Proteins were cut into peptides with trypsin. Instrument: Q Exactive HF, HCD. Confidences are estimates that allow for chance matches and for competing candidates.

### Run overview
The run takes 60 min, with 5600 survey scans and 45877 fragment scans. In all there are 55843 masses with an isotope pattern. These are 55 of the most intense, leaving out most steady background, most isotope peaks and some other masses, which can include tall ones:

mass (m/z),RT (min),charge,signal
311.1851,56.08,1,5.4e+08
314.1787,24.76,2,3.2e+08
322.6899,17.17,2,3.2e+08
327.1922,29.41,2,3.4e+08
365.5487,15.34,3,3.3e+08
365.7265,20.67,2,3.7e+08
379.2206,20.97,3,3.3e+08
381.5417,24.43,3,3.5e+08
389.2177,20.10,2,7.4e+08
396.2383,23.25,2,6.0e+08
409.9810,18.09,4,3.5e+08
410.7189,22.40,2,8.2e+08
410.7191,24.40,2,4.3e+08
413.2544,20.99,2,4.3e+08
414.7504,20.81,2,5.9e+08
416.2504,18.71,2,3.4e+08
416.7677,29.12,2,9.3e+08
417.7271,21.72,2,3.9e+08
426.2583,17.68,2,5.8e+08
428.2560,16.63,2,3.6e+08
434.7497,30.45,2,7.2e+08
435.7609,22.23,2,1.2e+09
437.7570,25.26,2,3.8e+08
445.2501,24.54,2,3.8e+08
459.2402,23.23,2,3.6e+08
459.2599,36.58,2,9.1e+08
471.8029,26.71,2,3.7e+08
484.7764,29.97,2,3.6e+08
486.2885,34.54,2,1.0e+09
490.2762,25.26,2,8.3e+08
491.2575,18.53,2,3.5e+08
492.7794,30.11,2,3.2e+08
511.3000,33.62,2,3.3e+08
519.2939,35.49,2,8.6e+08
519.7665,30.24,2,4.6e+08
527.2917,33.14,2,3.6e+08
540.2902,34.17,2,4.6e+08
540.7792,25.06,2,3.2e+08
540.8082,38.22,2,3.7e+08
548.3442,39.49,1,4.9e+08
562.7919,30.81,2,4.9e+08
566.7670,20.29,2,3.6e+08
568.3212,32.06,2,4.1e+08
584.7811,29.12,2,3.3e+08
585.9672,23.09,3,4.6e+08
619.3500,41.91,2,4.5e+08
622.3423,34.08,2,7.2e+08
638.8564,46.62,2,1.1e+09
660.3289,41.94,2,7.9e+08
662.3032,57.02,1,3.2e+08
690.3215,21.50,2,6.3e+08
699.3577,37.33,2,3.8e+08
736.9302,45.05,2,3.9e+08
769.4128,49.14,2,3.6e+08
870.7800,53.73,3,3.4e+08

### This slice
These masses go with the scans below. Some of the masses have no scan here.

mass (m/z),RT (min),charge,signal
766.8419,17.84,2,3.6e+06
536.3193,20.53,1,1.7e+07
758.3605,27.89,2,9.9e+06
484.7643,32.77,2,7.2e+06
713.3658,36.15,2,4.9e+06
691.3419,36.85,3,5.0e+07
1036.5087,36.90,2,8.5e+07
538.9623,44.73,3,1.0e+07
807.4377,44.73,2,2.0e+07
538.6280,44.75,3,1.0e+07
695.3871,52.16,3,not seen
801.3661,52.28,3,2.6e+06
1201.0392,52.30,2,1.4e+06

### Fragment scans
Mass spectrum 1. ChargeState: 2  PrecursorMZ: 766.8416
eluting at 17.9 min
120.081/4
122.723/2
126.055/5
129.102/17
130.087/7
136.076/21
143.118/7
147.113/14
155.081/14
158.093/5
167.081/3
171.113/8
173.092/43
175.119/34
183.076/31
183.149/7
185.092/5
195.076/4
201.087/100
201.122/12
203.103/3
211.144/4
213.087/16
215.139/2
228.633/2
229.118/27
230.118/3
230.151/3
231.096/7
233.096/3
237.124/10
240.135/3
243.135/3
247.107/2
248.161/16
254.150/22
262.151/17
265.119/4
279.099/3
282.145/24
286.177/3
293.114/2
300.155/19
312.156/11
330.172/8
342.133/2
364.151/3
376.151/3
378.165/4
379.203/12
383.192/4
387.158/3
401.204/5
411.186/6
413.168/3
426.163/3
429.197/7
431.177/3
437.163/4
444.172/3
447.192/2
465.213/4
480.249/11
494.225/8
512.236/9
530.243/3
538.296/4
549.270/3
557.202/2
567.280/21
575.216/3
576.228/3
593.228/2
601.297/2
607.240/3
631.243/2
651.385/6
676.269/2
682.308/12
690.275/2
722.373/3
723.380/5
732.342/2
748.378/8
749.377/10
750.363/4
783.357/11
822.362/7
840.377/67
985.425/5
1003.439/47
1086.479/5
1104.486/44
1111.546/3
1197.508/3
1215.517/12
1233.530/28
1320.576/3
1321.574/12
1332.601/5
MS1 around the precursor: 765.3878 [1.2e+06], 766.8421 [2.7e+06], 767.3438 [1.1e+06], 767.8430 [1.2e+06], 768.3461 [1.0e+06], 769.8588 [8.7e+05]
Proposed sequence: EAVETYGTDSTMTK [99%]
Fragment annotation: y1 (147.113) | y2 (248.161) | y3 (379.203) | y4 (480.249) | y5 (567.280) | y6 (682.308) | y7 (783.357) | y8 (840.377) | y9 (1003.439) | y10 (1104.486) | y11 (1233.530) | y12 (1332.601) | b2 (201.087) | b3 (300.155) | b4 (429.197) | b5 (530.243) | y1-H2O (129.102) | y1-NH3 (130.087) | y2-H2O (230.151) | y5-H2O (549.270) | y8-H2O (822.362) | y9-H2O (985.425) | y10-H2O (1086.479) | y11-H2O (1215.517) | b2-H2O (183.076) | b3-H2O (282.145) | b4-H2O (411.186) | b5-H2O (512.236) | a2 (173.092) | a4 (401.204) | internal AV-CO (143.118) | internal AV (171.113) | internal VE-CO (201.122) | internal ET-CO (203.103) | internal ET-H2O (213.087) | internal VE (229.118) | internal ET (231.096) | internal TM (233.096) | internal TY-CO (237.124) | internal TY-H2O (247.107) | internal TY (265.119) | internal YGTD (437.163) | Imm-Y (136.076)

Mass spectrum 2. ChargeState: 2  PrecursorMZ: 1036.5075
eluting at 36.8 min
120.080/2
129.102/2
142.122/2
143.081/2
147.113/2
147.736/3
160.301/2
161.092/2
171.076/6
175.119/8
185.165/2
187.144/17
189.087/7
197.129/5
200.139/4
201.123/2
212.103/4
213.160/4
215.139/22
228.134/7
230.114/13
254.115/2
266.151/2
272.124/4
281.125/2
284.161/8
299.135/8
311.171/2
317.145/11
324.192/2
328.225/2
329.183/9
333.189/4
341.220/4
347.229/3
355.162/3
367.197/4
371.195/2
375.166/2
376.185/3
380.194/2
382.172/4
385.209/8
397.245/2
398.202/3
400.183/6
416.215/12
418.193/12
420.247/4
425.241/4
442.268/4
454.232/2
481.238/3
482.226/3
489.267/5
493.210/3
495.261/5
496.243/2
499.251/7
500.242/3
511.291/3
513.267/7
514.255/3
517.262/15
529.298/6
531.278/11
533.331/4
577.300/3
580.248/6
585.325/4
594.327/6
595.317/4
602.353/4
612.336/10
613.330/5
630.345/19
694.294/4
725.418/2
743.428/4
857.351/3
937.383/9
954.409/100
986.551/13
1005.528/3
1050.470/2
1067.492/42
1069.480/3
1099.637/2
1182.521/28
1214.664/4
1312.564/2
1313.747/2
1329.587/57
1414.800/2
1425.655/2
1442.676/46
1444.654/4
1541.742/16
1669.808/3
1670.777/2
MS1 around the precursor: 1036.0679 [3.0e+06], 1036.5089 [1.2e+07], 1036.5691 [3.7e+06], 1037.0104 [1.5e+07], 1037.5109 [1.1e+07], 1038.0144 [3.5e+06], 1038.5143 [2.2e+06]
Proposed sequence: ITSTQVIFDIPYNSC[+57.0215]GTR [99%]
Fragment annotation: y1 (175.119) | y3 (333.189) | y5 (580.248) | y6 (694.294) | y7 (857.351) | y8 (954.409) | y9 (1067.492) | y10 (1182.521) | y11 (1329.587) | y12 (1442.676) | y13 (1541.742) | y14 (1669.808) | b2 (215.139) | b5 (531.278) | b6 (630.345) | b7 (743.428) | b9 (1005.528) | y8-NH3 (937.383) | y9-NH3 (1050.470) | y11-NH3 (1312.564) | y12-NH3 (1425.655) | b2-H2O (197.129) | b3-H2O (284.161) | b4-H2O (385.209) | b5-H2O (513.267) | b5-NH3 (514.255) | b6-H2O (612.336) | b7-H2O (725.418) | a2 (187.144) | a6 (602.353) | internal TS-CO (161.092) | internal TS-H2O (171.076) | internal VI-CO (185.165) | internal TS (189.087) | internal QV-CO (200.139) | internal TQ-H2O (212.103) | internal VI (213.160) | internal QV (228.134) | internal TQ (230.114) | internal STQ-H2O (299.135) | internal TQV-H2O (311.171) | internal STQ (317.145) | internal TQV (329.183) | internal QVI (341.220) | internal PYN (375.166) | internal IFD (376.185) | internal STQV (416.215) | internal TSTQ (418.193) | internal TQVI (442.268) | internal IFDI (489.267) | Imm-F (120.080)

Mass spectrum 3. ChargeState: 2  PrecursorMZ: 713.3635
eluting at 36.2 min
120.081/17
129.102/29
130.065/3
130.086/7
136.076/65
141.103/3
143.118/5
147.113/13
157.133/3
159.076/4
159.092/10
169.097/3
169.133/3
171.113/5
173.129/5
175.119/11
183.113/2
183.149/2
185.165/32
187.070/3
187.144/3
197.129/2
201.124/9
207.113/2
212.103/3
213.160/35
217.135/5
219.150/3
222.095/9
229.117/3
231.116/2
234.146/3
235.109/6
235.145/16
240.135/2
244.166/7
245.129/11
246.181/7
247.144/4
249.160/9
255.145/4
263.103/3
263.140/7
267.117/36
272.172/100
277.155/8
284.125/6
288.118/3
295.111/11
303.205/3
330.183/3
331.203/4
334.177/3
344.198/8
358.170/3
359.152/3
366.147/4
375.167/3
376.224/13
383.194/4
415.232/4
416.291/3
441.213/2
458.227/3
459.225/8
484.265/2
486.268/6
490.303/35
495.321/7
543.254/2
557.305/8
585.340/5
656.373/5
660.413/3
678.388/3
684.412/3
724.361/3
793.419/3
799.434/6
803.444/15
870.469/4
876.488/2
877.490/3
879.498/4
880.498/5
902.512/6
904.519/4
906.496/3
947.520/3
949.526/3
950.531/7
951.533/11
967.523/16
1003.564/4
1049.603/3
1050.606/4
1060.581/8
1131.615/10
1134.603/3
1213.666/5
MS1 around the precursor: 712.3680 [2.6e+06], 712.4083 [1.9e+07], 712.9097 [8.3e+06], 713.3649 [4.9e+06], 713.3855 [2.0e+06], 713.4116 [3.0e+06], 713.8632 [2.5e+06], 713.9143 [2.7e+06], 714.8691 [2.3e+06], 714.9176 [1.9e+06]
Proposed sequence: MYAGTVFVGLDPR [99%]
Fragment annotation: y1 (175.119) | y2 (272.172) | y5 (557.305) | y6 (656.373) | y7 (803.444) | y8 (902.512) | y9 (1003.564) | y10 (1060.581) | y11 (1131.615) | b2 (295.111) | b3 (366.147) | y2-NH3 (255.145) | a2 (267.117) | internal GLDP (383.194) | Imm-F (120.081) | Imm-Y (136.076)

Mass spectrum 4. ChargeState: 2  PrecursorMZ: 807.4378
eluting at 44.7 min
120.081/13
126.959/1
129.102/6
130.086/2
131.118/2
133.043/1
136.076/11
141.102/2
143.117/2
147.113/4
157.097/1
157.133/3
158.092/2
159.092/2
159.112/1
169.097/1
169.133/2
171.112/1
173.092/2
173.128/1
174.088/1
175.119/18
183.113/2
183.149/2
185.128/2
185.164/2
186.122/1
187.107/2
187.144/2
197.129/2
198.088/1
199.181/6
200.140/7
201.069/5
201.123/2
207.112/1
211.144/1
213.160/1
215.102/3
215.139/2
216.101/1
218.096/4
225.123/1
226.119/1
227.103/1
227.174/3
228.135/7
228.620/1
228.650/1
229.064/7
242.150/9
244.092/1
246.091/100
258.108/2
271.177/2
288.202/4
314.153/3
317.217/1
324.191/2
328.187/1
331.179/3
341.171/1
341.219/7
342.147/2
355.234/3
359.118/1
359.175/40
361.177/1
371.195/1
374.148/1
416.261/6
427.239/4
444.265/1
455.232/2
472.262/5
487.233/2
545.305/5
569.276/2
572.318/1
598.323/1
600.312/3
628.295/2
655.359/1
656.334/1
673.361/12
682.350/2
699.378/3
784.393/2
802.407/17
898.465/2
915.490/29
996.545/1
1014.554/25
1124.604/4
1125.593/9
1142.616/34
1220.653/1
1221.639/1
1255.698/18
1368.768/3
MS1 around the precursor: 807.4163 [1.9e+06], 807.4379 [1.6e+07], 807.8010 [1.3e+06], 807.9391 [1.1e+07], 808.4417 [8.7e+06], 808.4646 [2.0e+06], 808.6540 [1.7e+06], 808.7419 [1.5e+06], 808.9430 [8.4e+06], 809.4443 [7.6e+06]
Proposed sequence: MNIIQVLEQEQLR [99%]
Fragment annotation: y1 (175.119) | y2 (288.202) | y3 (416.261) | y4 (545.305) | y5 (673.361) | y6 (802.407) | y7 (915.490) | y8 (1014.554) | y9 (1142.616) | y10 (1255.698) | y11 (1368.768) | b2 (246.091) | b3 (359.175) | b4 (472.262) | b5 (600.312) | b6 (699.378) | y1-NH3 (158.092) | y2-NH3 (271.177) | y5-H2O (655.359) | y5-NH3 (656.334) | y6-H2O (784.393) | y7-NH3 (898.465) | y8-H2O (996.545) | y9-H2O (1124.604) | y9-NH3 (1125.593) | b2-NH3 (229.064) | b3-NH3 (342.147) | b4-NH3 (455.232) | b6-NH3 (682.350) | a2 (218.096) | a3 (331.179) | a4 (444.265) | a5 (572.318) | internal VL-CO (185.164) | internal II-CO (199.181) | internal NI-CO (200.140) | internal VL (213.160) | internal II (227.174) | internal NI (228.135) | internal IQ (242.150) | internal EQ (258.108) | internal NII (341.219) | internal IIQ (355.234)

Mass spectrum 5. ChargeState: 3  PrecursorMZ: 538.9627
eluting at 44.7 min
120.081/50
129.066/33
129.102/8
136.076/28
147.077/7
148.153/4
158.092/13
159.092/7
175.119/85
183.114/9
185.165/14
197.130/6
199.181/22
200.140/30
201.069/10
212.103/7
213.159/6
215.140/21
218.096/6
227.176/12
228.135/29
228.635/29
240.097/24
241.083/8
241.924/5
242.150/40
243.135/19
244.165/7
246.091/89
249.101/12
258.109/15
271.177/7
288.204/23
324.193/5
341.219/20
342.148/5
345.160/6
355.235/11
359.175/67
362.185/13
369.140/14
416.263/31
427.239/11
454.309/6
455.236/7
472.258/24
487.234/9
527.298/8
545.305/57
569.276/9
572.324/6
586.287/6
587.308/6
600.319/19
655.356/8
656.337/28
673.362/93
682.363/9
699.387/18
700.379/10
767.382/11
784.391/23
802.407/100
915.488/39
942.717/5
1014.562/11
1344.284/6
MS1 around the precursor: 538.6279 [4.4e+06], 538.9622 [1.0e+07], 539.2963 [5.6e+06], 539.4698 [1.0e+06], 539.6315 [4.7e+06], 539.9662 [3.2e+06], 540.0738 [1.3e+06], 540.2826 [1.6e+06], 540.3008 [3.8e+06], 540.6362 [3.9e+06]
Proposed sequence: MNIIQVLEQEQLR picked at isotope +1 [99%]
Fragment annotation: y1 (175.119) | y2 (288.204) | y3 (416.263) | y4 (545.305) | y5 (673.362) | y6 (802.407) | y7 (915.488) | y8 (1014.562) | b2 (246.091) | b3 (359.175) | b4 (472.258) | b5 (600.319) | b6 (699.387) | y1-NH3 (158.092) | y2-NH3 (271.177) | y4-H2O (527.298) | y5-H2O (655.356) | y5-NH3 (656.337) | y6-H2O (784.391) | b3-NH3 (342.148) | b4-NH3 (455.236) | b6-NH3 (682.363) | a2 (218.096) | a5 (572.324) | internal VL-CO (185.165) | internal II-CO (199.181) | internal NI-CO (200.140) | internal VL (213.159) | internal LE-CO (215.140) | internal II (227.176) | internal NI (228.135) | internal EQ-H2O (240.097) | internal IQ (242.150) | internal LE (243.135) | internal EQ (258.109) | internal NII (341.219) | internal IIQ (355.235)

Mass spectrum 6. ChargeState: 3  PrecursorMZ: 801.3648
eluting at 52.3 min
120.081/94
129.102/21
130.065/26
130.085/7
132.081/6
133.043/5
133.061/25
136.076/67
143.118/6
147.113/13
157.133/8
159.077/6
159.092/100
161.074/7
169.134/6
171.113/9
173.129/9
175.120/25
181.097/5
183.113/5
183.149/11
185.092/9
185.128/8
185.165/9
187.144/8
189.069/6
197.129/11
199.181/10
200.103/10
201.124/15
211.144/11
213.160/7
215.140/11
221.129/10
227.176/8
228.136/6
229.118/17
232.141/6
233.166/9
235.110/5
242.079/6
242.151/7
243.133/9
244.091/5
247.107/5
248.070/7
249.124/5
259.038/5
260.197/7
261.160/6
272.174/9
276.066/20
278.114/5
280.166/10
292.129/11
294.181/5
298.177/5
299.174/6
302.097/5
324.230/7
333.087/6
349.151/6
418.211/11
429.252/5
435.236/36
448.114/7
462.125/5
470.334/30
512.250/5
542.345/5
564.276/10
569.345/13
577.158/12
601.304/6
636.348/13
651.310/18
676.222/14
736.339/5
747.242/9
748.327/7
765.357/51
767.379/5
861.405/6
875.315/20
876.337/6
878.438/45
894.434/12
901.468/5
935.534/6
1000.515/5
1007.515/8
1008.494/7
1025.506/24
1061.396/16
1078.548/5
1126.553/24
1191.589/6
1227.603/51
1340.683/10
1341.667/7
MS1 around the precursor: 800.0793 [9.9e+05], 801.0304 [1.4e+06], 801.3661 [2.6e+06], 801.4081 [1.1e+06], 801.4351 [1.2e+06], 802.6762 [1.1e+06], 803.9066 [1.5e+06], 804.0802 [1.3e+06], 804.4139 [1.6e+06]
Proposed sequence: DC[+57.0215]GDEVAQWITTFLNSEPYR picked at isotope +1 [99%]
Fragment annotation: y1 (175.120) | y3 (435.236) | y4 (564.276) | y5 (651.310) | y6 (765.357) | y7 (878.438) | y8 (1025.506) | y9 (1126.553) | y10 (1227.603) | y11 (1340.683) | b2 (276.066) | b3 (333.087) | b4 (448.114) | b5 (577.158) | b6 (676.222) | b8 (875.315) | b9 (1061.396) | y3-NH3 (418.211) | y6-NH3 (748.327) | y7-NH3 (861.405) | a2 (248.070) | internal VA-CO (143.118) | internal VA (171.113) | internal IT-CO (187.144) | internal IT-H2O (197.129) | internal AQ (200.103) | internal EV-CO (201.124) | internal IT (215.140) | internal TF-CO (221.129) | internal LN (228.136) | internal EV (229.118) | internal FL-CO (233.166) | internal TF (249.124) | internal FL (261.160) | internal VAQ (299.174) | internal GDE (302.097) | Imm-F (120.081) | Imm-C(cam) (133.043) | Imm-Y (136.076) | Imm-W (159.092)

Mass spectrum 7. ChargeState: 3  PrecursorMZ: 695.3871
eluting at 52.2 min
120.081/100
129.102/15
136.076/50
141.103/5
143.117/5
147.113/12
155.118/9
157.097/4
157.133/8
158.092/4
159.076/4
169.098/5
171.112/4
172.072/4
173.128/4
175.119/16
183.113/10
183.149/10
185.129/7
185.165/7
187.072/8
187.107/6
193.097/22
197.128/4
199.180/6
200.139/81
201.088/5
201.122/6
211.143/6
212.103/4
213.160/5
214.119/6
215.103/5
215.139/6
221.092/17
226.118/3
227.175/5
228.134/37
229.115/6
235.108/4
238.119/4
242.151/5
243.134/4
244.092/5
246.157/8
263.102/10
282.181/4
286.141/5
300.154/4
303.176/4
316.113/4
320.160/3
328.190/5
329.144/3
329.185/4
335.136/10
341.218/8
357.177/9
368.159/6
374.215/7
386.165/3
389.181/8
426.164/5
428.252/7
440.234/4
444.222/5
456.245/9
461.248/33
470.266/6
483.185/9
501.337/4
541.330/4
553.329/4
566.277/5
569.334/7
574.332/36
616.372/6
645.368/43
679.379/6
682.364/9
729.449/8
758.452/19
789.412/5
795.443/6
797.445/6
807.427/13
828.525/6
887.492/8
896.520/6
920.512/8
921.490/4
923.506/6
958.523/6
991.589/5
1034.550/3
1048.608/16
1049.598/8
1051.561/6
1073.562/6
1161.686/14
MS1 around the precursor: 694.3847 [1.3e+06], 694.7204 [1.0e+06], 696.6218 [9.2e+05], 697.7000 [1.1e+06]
Proposed sequence: PPEELLQILQQIELHAGR [90%]
Fragment annotation: y1 (175.119) | y3 (303.176) | y4 (440.234) | y5 (553.329) | y6 (682.364) | y7 (795.443) | y8 (923.506) | y9 (1051.561) | b5 (566.277) | b6 (679.379) | b7 (807.427) | b8 (920.512) | y1-NH3 (158.092) | y9-NH3 (1034.550) | b7-H2O (789.412)

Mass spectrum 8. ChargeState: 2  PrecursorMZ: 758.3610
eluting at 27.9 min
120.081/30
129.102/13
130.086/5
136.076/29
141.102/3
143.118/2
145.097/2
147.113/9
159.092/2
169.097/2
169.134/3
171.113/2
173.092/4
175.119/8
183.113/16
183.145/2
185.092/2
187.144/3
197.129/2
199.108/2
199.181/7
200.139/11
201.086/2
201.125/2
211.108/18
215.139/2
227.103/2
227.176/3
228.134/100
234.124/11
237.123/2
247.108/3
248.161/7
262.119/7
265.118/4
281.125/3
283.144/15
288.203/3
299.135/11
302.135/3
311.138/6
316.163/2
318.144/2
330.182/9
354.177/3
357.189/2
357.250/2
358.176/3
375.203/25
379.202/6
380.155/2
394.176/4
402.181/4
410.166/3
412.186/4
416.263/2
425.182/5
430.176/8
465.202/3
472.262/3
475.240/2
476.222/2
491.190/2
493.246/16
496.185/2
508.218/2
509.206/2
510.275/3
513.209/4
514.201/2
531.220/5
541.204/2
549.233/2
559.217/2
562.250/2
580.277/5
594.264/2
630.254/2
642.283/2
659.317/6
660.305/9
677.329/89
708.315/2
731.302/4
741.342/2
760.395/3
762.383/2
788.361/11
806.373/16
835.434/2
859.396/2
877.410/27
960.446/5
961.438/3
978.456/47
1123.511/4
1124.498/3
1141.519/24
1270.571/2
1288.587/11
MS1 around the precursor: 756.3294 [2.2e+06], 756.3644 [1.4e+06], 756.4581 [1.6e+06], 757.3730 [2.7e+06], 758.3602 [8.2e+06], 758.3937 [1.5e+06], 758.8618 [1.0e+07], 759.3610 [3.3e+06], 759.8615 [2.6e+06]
Proposed sequence: LNFYTAEPSNMTK [99%]
Fragment annotation: y1 (147.113) | y2 (248.161) | y3 (379.202) | y4 (493.246) | y5 (580.277) | y6 (677.329) | y7 (806.373) | y8 (877.410) | y9 (978.456) | y10 (1141.519) | y11 (1288.587) | b2 (228.134) | b3 (375.203) | y1-H2O (129.102) | y1-NH3 (130.086) | y4-NH3 (476.222) | y6-H2O (659.317) | y6-NH3 (660.305) | y7-H2O (788.361) | y8-H2O (859.396) | y9-H2O (960.446) | y9-NH3 (961.438) | y10-H2O (1123.511) | y10-NH3 (1124.498) | y11-H2O (1270.571) | b2-NH3 (211.108) | b3-H2O (357.189) | b3-NH3 (358.176) | a2 (200.139) | internal TA-CO (145.097) | internal TA (173.092) | internal PS (185.092) | internal EP-CO (199.108) | internal AE (201.086) | internal EP (227.103) | internal NF-CO (234.124) | internal YT-CO (237.123) | internal YT-H2O (247.108) | internal NF (262.119) | internal YT (265.118) | internal PSN-H2O (281.125) | internal FY-CO (283.144) | internal PSN (299.135) | internal TAE (302.135) | internal FY (311.138) | internal FYT-H2O (394.176) | internal FYT (412.186) | internal NFY (425.182) | internal PSNM (430.176) | internal PSNMT (531.220) | Imm-F (120.081) | Imm-Y (136.076)

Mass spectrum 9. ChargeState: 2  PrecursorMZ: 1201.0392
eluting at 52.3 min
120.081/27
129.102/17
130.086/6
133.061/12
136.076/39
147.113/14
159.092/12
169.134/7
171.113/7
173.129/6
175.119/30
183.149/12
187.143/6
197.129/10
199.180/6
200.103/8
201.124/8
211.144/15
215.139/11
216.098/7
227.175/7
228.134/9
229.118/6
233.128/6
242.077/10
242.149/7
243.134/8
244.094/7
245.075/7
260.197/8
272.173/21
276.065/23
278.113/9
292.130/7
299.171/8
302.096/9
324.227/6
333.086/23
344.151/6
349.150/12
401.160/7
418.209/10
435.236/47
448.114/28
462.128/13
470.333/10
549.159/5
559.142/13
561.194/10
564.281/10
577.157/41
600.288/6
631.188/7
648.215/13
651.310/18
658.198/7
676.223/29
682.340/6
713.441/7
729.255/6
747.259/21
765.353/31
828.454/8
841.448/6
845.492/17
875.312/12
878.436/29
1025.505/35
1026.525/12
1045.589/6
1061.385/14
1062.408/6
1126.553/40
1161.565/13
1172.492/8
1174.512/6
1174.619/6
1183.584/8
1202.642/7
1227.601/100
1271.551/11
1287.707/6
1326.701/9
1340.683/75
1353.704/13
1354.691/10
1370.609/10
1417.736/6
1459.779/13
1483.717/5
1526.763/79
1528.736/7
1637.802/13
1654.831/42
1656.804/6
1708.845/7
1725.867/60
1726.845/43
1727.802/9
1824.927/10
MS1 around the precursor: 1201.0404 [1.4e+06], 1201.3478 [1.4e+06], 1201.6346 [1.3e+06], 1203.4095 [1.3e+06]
Proposed sequence: DC[+57.0215]GDEVAQWITTFLNSEPYR [99%]
Fragment annotation: y1 (175.119) | y3 (435.236) | y4 (564.281) | y5 (651.310) | y6 (765.353) | y7 (878.436) | y8 (1025.505) | y9 (1126.553) | y10 (1227.601) | y11 (1340.683) | y12 (1526.763) | y13 (1654.831) | y14 (1725.867) | y15 (1824.927) | b2 (276.065) | b3 (333.086) | b4 (448.114) | b5 (577.157) | b6 (676.223) | b7 (747.259) | b8 (875.312) | y3-NH3 (418.209) | y13-NH3 (1637.802) | y14-NH3 (1708.845) | b5-H2O (559.142) | b7-H2O (729.255) | a5 (549.159) | internal VA (171.113) | internal IT-CO (187.143) | internal IT-H2O (197.129) | internal AQ (200.103) | internal EV-CO (201.124) | internal IT (215.139) | internal LN (228.134) | internal EV (229.118) | internal DE (245.075) | internal VAQ (299.171) | internal GDE (302.096) | internal C[+57.0215]GDE (462.128) | Imm-F (120.081) | Imm-Y (136.076) | Imm-W (159.092)

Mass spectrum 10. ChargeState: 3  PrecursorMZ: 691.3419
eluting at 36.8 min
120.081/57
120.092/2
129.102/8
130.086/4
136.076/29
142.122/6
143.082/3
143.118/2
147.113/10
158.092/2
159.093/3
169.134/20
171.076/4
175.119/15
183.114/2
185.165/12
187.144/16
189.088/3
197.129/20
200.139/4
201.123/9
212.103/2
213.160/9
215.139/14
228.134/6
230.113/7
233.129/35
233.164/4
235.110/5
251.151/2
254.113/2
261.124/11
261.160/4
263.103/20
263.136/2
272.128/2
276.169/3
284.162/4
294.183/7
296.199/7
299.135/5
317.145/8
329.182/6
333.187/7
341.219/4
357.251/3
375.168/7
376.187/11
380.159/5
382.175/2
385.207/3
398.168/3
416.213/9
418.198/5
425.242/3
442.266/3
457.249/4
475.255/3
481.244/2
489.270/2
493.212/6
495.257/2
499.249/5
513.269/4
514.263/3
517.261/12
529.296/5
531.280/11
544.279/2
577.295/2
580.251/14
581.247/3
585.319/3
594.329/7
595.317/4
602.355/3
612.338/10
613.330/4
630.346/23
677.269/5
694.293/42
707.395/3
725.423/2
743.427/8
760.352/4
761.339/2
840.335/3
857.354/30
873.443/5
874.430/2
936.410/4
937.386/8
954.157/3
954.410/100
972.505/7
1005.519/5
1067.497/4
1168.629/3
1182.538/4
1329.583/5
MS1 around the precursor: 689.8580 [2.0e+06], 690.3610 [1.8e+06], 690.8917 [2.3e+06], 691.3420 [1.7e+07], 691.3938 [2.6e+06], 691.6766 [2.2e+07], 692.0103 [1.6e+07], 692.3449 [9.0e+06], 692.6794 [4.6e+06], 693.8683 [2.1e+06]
The same neutral mass as scan 2, at another charge and at about the same time. The peaks in common include scan 2's y3, y5, y6, y7, y8, y9, y10 and y11.
Proposed sequence: ITSTQVIFDIPYNSC[+57.0215]GTR [99%]
Fragment annotation: y1 (175.119) | y2 (276.169) | y3 (333.187) | y4 (493.212) | y5 (580.251) | y6 (694.293) | y7 (857.354) | y8 (954.410) | y9 (1067.497) | y10 (1182.538) | y11 (1329.583) | b2 (215.139) | b5 (531.280) | b6 (630.346) | b7 (743.427) | b9 (1005.519) | y1-NH3 (158.092) | y6-NH3 (677.269) | y7-NH3 (840.335) | y8-H2O (936.410) | y8-NH3 (937.386) | b2-H2O (197.129) | b3-H2O (284.162) | b4-H2O (385.207) | b5-H2O (513.269) | b6-H2O (612.338) | b6-NH3 (613.330) | b7-H2O (725.423) | a2 (187.144) | internal TS-H2O (171.076) | internal VI-CO (185.165) | internal TS (189.088) | internal QV-CO (200.139) | internal TQ-H2O (212.103) | internal VI (213.160) | internal QV (228.134) | internal TQ (230.113) | internal PY-CO (233.129) | internal IF-CO (233.164) | internal FD-CO (235.110) | internal PY (261.124) | internal IF (261.160) | internal FD (263.103) | internal STQ-H2O (299.135) | internal STQ (317.145) | internal TQV (329.182) | internal QVI (341.219) | internal PYN (375.168) | internal IFD (376.187) | internal STQV (416.213) | internal TQVI (442.266) | internal VIFD (475.255) | internal IFDI (489.270) | Imm-F (120.081) | Imm-Y (136.076)

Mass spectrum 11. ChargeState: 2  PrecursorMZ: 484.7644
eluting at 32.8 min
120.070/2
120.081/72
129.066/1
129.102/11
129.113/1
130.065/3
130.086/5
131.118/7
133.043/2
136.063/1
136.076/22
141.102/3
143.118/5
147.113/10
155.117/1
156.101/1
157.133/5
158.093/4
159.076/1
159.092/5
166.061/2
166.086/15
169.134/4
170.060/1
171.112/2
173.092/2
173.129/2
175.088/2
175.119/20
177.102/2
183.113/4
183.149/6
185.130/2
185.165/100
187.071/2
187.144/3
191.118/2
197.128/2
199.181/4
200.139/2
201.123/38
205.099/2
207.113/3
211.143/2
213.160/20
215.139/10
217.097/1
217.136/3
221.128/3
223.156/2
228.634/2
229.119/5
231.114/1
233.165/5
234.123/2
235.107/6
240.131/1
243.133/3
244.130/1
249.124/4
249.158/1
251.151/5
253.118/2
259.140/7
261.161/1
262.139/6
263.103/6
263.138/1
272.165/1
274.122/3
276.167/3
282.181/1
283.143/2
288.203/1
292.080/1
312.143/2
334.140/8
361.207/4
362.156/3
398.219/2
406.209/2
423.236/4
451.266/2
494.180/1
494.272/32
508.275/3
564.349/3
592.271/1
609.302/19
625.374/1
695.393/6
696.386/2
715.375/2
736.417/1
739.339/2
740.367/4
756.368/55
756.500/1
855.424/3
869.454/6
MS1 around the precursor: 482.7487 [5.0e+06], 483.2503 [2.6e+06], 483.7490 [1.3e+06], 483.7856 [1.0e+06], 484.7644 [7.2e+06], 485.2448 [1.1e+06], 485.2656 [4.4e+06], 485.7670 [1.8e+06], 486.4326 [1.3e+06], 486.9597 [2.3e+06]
Proposed sequence: VIFDAFTR [99%]
Fragment annotation: y1 (175.119) | y2 (276.167) | y3 (423.236) | y4 (494.272) | y5 (609.302) | y6 (756.368) | y7 (869.454) | b2 (213.160) | y1-NH3 (158.093) | y2-NH3 (259.140) | y3-NH3 (406.209) | y5-NH3 (592.271) | y6-NH3 (739.339) | a2 (185.165) | internal DA-CO (159.076) | internal DA (187.071) | internal FT-CO (221.128) | internal FT-H2O (231.114) | internal IF-CO (233.165) | internal FD-CO (235.107) | internal FT (249.124) | internal IF (261.161) | internal FD (263.103) | internal FDA (334.140) | Imm-F (120.081) | Imm-R (129.113)

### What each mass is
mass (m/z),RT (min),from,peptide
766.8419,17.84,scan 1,EAVETYGTDSTMTK
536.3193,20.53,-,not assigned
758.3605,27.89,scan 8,LNFYTAEPSNMTK
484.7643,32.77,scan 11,VIFDAFTR
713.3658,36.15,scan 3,MYAGTVFVGLDPR
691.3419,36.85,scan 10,ITSTQVIFDIPYNSC[+57.0215]GTR
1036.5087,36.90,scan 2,ITSTQVIFDIPYNSC[+57.0215]GTR
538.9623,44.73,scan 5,MNIIQVLEQEQLR picked at isotope +1
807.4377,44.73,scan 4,MNIIQVLEQEQLR
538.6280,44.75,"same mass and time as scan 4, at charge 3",MNIIQVLEQEQLR
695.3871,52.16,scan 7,PPEELLQILQQIELHAGR
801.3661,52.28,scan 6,DC[+57.0215]GDEVAQWITTFLNSEPYR picked at isotope +1
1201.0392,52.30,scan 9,DC[+57.0215]GDEVAQWITTFLNSEPYR